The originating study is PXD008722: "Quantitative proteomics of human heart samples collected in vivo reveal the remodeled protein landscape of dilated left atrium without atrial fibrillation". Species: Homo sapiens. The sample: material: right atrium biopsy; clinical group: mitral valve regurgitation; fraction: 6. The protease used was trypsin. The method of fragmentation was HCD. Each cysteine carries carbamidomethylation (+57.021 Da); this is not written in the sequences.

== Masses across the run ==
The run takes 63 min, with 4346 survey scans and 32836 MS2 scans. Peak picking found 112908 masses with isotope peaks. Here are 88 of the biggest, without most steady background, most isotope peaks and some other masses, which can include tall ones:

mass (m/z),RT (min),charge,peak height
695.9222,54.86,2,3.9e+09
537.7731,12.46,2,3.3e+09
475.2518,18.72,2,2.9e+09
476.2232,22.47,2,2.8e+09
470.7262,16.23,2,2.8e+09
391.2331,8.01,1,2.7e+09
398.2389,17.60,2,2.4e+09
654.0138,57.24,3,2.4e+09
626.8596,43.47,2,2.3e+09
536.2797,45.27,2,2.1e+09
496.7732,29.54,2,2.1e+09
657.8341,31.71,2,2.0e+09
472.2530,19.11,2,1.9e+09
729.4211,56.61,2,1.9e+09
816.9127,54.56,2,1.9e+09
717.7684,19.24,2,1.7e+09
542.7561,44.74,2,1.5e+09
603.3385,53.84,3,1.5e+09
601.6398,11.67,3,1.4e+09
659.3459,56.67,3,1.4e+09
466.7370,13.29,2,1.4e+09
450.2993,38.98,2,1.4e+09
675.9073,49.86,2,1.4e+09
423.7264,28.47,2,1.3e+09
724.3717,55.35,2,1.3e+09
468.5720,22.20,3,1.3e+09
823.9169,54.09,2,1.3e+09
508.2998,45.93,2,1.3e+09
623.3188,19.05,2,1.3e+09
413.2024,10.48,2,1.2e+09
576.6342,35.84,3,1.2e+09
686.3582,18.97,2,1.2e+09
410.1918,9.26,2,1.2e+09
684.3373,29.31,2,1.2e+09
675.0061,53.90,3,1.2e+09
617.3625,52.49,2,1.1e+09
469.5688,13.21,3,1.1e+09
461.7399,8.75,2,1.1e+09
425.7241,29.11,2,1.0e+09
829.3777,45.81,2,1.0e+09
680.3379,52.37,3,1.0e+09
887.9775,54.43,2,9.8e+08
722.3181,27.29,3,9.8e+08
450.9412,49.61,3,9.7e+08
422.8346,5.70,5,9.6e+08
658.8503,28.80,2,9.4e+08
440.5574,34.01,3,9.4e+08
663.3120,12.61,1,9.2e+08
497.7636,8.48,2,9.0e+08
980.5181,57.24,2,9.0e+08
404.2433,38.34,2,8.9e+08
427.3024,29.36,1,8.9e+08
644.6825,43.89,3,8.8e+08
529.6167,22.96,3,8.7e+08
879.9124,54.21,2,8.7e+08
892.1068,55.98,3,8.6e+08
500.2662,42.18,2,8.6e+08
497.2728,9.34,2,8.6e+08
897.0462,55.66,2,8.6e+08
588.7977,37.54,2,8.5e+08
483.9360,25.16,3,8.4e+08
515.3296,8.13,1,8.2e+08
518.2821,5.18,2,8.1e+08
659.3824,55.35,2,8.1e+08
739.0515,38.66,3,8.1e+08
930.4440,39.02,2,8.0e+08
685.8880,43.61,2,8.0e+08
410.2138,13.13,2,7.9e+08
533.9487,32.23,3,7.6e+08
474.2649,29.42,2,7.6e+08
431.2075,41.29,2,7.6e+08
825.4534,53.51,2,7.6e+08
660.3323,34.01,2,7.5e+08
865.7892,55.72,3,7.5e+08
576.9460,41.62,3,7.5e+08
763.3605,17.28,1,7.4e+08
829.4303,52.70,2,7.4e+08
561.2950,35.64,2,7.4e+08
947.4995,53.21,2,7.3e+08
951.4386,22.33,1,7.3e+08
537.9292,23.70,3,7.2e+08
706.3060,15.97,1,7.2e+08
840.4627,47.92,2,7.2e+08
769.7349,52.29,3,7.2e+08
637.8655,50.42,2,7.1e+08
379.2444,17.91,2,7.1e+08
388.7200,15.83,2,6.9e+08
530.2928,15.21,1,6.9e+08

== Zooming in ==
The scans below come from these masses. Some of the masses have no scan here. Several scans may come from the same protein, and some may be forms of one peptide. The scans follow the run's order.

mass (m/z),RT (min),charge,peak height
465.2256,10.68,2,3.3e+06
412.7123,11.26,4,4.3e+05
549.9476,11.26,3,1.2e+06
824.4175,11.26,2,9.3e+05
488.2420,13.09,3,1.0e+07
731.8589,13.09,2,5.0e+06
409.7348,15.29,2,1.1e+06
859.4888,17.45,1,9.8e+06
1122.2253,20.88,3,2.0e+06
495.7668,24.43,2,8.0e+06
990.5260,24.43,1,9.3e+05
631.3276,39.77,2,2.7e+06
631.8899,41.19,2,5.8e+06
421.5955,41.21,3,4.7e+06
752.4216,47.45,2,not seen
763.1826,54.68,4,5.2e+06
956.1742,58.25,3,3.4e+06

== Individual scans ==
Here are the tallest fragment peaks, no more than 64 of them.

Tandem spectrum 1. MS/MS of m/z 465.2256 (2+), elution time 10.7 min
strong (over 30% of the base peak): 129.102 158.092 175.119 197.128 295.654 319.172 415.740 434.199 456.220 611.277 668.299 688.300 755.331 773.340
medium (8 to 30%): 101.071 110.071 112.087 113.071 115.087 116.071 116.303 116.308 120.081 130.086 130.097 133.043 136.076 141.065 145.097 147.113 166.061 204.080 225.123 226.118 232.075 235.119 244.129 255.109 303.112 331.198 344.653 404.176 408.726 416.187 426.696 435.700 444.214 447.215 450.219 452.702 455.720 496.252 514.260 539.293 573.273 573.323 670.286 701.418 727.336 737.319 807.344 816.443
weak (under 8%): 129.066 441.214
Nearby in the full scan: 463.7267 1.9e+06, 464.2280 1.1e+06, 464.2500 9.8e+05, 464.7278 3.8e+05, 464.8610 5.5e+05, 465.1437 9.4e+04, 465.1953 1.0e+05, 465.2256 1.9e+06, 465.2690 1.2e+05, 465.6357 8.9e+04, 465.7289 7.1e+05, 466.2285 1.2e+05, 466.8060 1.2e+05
First choice: (pyro)-QLDRDGSR
Conf.: high
Peaks accounted for: 175.119: y1+, 319.172: y3+, 434.199: y4+, 295.654: y5++, 225.123: b2+, 496.252: b4+, 611.277: b5+, 668.299: b6+, 755.331: b7+, 158.092: y1-NH3+, 416.187: y4-H2O+, 573.273: y5-NH3+, 688.300: y6-NH3+, 344.653: y6-NH3++, 737.319: b7-H2O+, 197.128: a2+, 727.336: a7+, 456.220: precursor-H2O++, 101.071: imm(Q), 112.087: imm(R-NH3)

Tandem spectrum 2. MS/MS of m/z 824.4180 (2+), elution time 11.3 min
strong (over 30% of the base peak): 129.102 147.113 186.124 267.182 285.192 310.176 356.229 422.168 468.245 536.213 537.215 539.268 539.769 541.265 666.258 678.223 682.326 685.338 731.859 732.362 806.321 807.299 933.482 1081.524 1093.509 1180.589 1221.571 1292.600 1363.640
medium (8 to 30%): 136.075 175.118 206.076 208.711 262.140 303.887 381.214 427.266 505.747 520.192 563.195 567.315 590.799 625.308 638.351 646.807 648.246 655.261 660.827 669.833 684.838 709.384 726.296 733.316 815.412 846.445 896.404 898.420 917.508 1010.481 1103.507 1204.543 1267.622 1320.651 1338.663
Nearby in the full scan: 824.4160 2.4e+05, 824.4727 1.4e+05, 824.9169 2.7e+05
First choice: GKVAAQCSHAAVSAYK
Conf.: high
Peaks accounted for: 147.113: y1+, 310.176: y2+, 381.214: y3+, 468.245: y4+, 567.315: y5+, 638.351: y6+, 709.384: y7+, 846.445: y8+, 933.482: y9+, 1093.509: y10+, 1221.571: y11+, 1292.600: y12+, 646.807: y12++, 1363.640: y13+, 682.326: y13++, 731.859: y14++, 186.124: b2+, 285.192: b3+, 356.229: b4+, 427.266: b5+, 1010.481: b10+, 505.747: b10++, 1081.524: b11+, 541.265: b11++, 1180.589: b12+, 590.799: b12++, 1267.622: b13+, 1338.663: b14+, 669.833: b14++, 129.102: y1-H2O+, 1204.543: y11-NH3+, 267.182: b3-H2O+, 625.308: b13-H2O++, 1320.651: b14-H2O+, 660.827: b14-H2O++, 815.412: precursor-H2O++, 136.075: imm(Y), 732.362: y14++ iso1

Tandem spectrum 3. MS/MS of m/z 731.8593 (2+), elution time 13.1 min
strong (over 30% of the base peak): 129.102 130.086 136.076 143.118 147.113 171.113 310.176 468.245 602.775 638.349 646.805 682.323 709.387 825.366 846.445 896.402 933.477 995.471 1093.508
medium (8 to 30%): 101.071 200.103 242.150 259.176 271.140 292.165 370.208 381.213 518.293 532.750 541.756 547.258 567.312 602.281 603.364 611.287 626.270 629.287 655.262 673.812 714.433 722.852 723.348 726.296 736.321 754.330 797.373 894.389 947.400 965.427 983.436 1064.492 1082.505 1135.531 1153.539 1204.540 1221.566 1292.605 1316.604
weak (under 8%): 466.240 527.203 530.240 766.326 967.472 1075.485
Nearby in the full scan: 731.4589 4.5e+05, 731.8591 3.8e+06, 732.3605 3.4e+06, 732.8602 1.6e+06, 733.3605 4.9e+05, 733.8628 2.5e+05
Against scan 2, the neutral mass is about 185.12 Da lighter. Recurring here: that scan's y7+, y8+, y9+, y10+, y11+, y12+, y12++ and y13++. Shifted by that mass: that scan's b4+ to 171.113 (b2+ here), b5+ to 242.150 (b3+ here), b10+ to 825.366 (b8+ here), b11+ to 896.402 (b9+ here), b12+ to 995.471 (b10+ here).
First choice: VAAQCSHAAVSAYK
Conf.: high
Peaks accounted for: 147.113: y1+, 310.176: y2+, 381.213: y3+, 468.245: y4+, 567.312: y5+, 638.349: y6+, 709.387: y7+, 846.445: y8+, 933.477: y9+, 1093.508: y10+, 547.258: y10++, 1221.566: y11+, 611.287: y11++, 1292.605: y12+, 646.805: y12++, 682.323: y13++, 171.113: b2+, 242.150: b3+, 370.208: b4+, 530.240: b5+, 754.330: b7+, 825.366: b8+, 896.402: b9+, 995.471: b10+, 1082.505: b11+, 541.756: b11++, 1153.539: b12+, 1316.604: b13+, 129.102: y1-H2O+, 130.086: y1-NH3+, 292.165: y2-H2O+, 1204.540: y11-NH3+, 602.281: y11-H2O++, 602.775: y11-NH3++, 673.812: y13-NH3++, 736.321: b7-H2O+, 1064.492: b11-H2O+, 532.750: b11-H2O++, 1135.531: b12-H2O+, 143.118: a2+, 797.373: a8+, 967.472: a10+, 722.852: precursor-H2O++, 723.348: precursor-NH3++, 200.103: internal AQ, 271.140: internal AAQ, 101.071: imm(Q), 136.076: imm(Y)

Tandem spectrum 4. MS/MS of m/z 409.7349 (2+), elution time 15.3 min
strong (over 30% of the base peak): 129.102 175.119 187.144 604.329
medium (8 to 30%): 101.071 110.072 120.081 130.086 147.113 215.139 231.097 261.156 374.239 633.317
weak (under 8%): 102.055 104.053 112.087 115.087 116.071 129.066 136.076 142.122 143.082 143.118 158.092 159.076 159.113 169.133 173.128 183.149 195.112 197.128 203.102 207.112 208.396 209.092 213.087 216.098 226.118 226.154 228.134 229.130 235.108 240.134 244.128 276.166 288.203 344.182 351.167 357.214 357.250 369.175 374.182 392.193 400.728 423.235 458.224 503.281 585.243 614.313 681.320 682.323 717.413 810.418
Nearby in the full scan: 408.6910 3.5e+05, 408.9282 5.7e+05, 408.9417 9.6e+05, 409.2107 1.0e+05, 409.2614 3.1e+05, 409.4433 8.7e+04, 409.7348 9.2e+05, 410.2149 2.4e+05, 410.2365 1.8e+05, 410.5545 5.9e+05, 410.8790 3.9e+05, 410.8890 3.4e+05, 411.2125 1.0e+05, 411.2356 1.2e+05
First choice: TLTELNK
Conf.: high
Peaks accounted for: 147.113: y1+, 261.156: y2+, 374.239: y3+, 503.281: y4+, 604.329: y5+, 717.413: y6+, 215.139: b2+, 129.102: y1-H2O+, 130.086: y1-NH3+, 244.128: y2-NH3+, 357.214: y3-NH3+, 197.128: b2-H2O+, 187.144: a2+, 400.728: precursor-H2O++, 203.102: internal TE-CO, 213.087: internal TE-H2O, 228.134: internal LN, 231.097: internal TE, 344.182: internal LTE, 458.224: internal TELN, 102.055: imm(E)

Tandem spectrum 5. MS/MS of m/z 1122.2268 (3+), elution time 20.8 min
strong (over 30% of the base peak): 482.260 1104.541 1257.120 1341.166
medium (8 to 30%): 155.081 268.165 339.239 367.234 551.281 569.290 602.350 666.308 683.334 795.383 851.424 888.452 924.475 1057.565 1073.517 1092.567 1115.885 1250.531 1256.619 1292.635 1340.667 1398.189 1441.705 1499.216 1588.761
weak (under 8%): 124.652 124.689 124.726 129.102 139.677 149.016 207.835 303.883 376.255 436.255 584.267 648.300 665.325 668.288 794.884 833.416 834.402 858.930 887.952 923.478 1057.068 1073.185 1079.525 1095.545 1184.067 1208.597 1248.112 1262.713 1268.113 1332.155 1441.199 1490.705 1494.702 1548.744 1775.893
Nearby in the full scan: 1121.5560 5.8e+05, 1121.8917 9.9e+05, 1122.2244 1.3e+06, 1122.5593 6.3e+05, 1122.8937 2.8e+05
First choice: PGLVDSNPAPPESQ(deam)EKKPLKPCCACPETKK at M+1
Conf.: medium
Alternative assignments: PGLVDSNPAPPESQEKKPLKPCCACPETKK at M+2, very low
Peaks accounted for, assuming the first: 376.255: y3+, 602.350: y5+, 833.416: y7+, 1250.531: y10+, 1588.761: y13+, 794.884: y13++, 858.930: y14++, 1095.545: y18++, 1208.597: y20++, 1257.120: y21++, 1292.635: y22++, 1341.166: y23++, 1398.189: y24++, 1441.705: y25++, 1499.216: y26++, 1548.744: y27++, 155.081: b2+, 268.165: b3+, 367.234: b4+, 482.260: b5+, 569.290: b6+, 683.334: b7+, 851.424: b9+, 1775.893: b17+, 888.452: b17++, 1057.565: b20++, 1494.702: b27++, 129.102: y1-H2O+, 1248.112: y21-H2O++, 1332.155: y23-H2O++, 1490.705: y26-NH3++, 551.281: b6-H2O+, 665.325: b7-H2O+, 666.308: b7-NH3+, 834.402: b9-NH3+, 339.239: a4+, 1115.885: precursor-H2O+++, 795.383: y13++ iso1

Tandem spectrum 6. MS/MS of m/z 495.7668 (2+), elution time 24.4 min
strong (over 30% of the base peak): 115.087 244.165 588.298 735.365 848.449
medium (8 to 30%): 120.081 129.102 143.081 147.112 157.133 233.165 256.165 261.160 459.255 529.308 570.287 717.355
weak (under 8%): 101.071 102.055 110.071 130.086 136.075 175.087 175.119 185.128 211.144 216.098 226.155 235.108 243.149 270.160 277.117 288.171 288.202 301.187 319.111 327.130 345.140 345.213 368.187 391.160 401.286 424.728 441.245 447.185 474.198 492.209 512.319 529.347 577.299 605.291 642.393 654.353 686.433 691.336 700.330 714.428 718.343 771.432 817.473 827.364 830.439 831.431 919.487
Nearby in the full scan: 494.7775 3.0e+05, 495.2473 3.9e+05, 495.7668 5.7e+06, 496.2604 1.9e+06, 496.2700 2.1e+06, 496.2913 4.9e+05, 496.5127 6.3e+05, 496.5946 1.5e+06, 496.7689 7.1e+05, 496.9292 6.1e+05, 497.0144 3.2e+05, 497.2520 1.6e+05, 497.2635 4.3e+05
First choice: AALFENTPK
Conf.: high
Peaks accounted for: 147.112: y1+, 244.165: y2+, 345.213: y3+, 459.255: y4+, 588.298: y5+, 735.365: y6+, 368.187: y6++, 848.449: y7+, 424.728: y7++, 919.487: y8+, 143.081: b2+, 256.165: b3+, 129.102: y1-H2O+, 130.086: y1-NH3+, 226.155: y2-H2O+, 441.245: y4-H2O+, 570.287: y5-H2O+, 717.355: y6-H2O+, 718.343: y6-NH3+, 830.439: y7-H2O+, 831.431: y7-NH3+, 115.087: a2+, 157.133: internal AL-CO, 185.128: internal AL, 216.098: internal NT, 233.165: internal LF-CO, 261.160: internal LF, 277.117: internal FE, 327.130: internal ENT-H2O, 345.140: internal ENT, 391.160: internal FEN, 492.209: internal FENT, 102.055: imm(E), 120.081: imm(F)

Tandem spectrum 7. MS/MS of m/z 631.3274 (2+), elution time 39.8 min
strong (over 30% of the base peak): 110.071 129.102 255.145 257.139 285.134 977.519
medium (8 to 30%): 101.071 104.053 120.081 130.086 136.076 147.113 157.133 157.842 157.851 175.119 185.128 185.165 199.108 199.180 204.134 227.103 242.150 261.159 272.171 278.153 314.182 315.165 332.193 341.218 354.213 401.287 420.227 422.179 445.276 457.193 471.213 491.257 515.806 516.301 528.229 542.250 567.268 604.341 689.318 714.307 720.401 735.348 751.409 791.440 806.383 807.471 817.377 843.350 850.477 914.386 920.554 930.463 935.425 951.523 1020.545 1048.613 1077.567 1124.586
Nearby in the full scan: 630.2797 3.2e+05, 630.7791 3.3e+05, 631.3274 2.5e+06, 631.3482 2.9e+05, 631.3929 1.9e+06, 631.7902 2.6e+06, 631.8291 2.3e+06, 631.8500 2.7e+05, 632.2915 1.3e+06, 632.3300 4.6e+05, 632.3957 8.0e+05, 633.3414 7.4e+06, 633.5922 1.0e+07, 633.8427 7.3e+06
First choice: HFWAFQLQGK
Conf.: high
Peaks accounted for: 147.113: y1+, 204.134: y2+, 332.193: y3+, 445.276: y4+, 720.401: y6+, 791.440: y7+, 977.519: y8+, 1124.586: y9+, 285.134: b2+, 471.213: b3+, 542.250: b4+, 689.318: b5+, 817.377: b6+, 930.463: b7+, 129.102: y1-H2O+, 130.086: y1-NH3+, 314.182: y3-H2O+, 315.165: y3-NH3+, 257.139: a2+, 101.071: imm(Q), 110.071: imm(H), 120.081: imm(F)
Another precursor seems to contribute: IVQIYKDLLR/2 at m/z 630.89, with 175.119: y1+, 341.218: b3+, 401.287: y3+, 807.471: y6+, 920.554: y7+, 1048.613: y8+

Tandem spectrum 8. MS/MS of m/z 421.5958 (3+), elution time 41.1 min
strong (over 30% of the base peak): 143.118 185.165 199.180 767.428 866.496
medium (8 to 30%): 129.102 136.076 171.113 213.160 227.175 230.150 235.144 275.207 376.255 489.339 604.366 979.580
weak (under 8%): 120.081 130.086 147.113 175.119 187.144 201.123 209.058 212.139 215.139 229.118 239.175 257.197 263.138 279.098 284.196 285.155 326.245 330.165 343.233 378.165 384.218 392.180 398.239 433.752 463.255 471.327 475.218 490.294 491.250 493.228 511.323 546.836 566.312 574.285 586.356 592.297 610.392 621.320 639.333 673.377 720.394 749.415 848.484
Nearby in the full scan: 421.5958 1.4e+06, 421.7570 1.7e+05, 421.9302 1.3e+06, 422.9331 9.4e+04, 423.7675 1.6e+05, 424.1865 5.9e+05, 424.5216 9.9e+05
First choice: GIILVYDITKK
Conf.: high
Peaks accounted for: 147.113: y1+, 275.207: y2+, 376.255: y3+, 489.339: y4+, 604.366: y5+, 767.428: y6+, 384.218: y6++, 866.496: y7+, 433.752: y7++, 979.580: y8+, 490.294: y8++, 546.836: y9++, 171.113: b2+, 284.196: b3+, 129.102: y1-H2O+, 130.086: y1-NH3+, 257.197: y2-H2O+, 471.327: y4-H2O+, 586.356: y5-H2O+, 749.415: y6-H2O+, 848.484: y7-H2O+, 143.118: a2+, 185.165: internal LV-CO, 187.144: internal IT-CO, 199.180: internal II-CO, 201.123: internal DI-CO, 212.139: internal TK-H2O, 213.160: internal LV, 215.139: internal IT, 227.175: internal II, 229.118: internal DI, 230.150: internal TK, 235.144: internal VY-CO, 263.138: internal VY, 279.098: internal YD, 326.245: internal ILV, 330.165: internal DIT, 343.233: internal ITK, 378.165: internal VYD, 392.180: internal YDI, 491.250: internal LVYD, 493.228: internal YDIT, 136.076: imm(Y)

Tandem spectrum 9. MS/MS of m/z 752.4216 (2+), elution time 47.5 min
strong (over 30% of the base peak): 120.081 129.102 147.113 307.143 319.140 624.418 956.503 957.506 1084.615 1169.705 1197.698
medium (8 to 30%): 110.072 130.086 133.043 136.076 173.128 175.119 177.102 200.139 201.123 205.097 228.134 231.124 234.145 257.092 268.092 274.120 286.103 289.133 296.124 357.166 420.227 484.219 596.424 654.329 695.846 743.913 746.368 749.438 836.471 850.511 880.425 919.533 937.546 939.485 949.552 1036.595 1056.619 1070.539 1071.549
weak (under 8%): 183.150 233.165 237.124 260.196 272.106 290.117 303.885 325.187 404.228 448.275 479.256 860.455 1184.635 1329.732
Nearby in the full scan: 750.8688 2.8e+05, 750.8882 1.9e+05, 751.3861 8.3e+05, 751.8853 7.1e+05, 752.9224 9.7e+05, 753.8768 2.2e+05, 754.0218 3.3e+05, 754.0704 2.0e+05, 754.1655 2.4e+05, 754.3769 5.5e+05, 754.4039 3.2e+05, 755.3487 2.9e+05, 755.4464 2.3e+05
First choice: RLQLLPESFICK
Conf.: high
Peaks accounted for: 147.113: y1+, 307.143: y2+, 420.227: y3+, 654.329: y5+, 880.425: y7+, 624.418: b5+, 850.511: b7+, 937.546: b8+, 1084.615: b9+, 1197.698: b10+, 129.102: y1-H2O+, 130.086: y1-NH3+, 289.133: y2-H2O+, 290.117: y2-NH3+, 1329.732: y11-H2O+, 919.533: b8-H2O+, 596.424: a5+, 1056.619: a9+, 1169.705: a10+, 743.913: precursor-NH3++, 120.081: imm(F), 133.043: imm(C(cam))

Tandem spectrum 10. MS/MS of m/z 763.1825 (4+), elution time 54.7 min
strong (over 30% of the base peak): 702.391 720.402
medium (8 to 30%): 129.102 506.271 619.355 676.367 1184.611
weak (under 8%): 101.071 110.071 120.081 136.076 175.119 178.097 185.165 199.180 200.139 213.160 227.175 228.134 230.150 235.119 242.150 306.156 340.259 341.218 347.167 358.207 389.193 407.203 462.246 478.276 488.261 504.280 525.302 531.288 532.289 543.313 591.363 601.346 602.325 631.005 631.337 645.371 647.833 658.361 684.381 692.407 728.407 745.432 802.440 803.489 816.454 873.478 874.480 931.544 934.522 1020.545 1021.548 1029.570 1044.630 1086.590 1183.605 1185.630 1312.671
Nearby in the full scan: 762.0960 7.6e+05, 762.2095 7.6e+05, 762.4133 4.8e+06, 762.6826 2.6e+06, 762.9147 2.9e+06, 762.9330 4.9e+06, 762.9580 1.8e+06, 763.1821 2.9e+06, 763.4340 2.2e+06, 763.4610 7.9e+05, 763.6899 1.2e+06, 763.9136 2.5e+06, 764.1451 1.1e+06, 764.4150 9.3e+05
First choice: TKQVIQGLEALKNEHNSILQSLLETLK at M+2
Conf.: very low
Alternative assignments: TKQVIQGLEALKN(deam)EHNSILQSLLETLK at M+1, very low; TKQVIQGLEALKNEHN(deam)SILQSLLETLK at M+1, very low
Peaks accounted for, assuming the first: 803.489: y7+, 931.544: y8+, 1044.630: y9+, 684.381: y18+++, 230.150: b2+, 358.207: b3+, 631.005: b17+++, 129.102: y1-H2O+, 101.071: imm(Q), 110.071: imm(H), 631.337: b17+++ iso1

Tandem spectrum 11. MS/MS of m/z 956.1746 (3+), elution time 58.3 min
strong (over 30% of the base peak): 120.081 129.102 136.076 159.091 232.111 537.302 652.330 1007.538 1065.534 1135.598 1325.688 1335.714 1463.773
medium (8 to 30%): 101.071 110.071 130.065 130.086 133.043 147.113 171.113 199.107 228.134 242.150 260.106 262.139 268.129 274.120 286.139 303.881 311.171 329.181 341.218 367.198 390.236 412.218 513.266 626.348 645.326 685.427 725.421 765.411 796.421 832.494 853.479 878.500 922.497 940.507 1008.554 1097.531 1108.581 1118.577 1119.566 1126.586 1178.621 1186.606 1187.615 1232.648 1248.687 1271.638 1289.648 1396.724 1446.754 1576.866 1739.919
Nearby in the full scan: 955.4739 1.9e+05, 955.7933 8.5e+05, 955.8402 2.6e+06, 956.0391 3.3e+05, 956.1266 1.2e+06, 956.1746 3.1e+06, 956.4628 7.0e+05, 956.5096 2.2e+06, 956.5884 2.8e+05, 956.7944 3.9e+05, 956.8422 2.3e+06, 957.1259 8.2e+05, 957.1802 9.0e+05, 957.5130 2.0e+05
First choice: unidentified

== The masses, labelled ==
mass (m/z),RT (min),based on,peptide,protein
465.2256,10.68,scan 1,(pyro)-QLDRDGSR,CAPS
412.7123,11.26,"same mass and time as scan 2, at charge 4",GKVAAQCSHAAVSAYK,PTRH2
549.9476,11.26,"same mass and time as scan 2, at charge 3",GKVAAQCSHAAVSAYK,PTRH2
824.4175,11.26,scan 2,GKVAAQCSHAAVSAYK,PTRH2
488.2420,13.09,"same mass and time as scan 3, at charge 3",VAAQCSHAAVSAYK,PTRH2
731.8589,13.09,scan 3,VAAQCSHAAVSAYK,PTRH2
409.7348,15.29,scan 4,TLTELNK,SNAP23
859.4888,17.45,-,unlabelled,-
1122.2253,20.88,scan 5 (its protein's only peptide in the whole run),PGLVDSNPAPPESQ(deam)EKKPLKPCCACPETKK at M+1 (uncertain),COX17 (rests on one peptide)
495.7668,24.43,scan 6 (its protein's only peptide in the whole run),AALFENTPK,PHKG1 (rests on one peptide)
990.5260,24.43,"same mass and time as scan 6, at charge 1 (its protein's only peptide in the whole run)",AALFENTPK,PHKG1 (rests on one peptide)
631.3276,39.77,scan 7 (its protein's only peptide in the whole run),HFWAFQLQGK,PHYKPL (rests on one peptide)
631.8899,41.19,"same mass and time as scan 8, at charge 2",GIILVYDITKK,RAB12
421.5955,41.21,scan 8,GIILVYDITKK,RAB12
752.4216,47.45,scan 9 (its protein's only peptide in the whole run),RLQLLPESFICK,FBXO7 (rests on one peptide)
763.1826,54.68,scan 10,TKQVIQGLEALKNEHNSILQSLLETLK at M+2 (only a guess),"KLC1, if the peptide is right"
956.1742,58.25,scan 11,unlabelled,-

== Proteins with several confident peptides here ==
- Scans 2 and 3: 2 peptides of Peptidyl-tRNA hydrolase 2, mitochondrial (PTRH2, Q9Y3E5). These scans cover residues 80-95 of its 179 residues.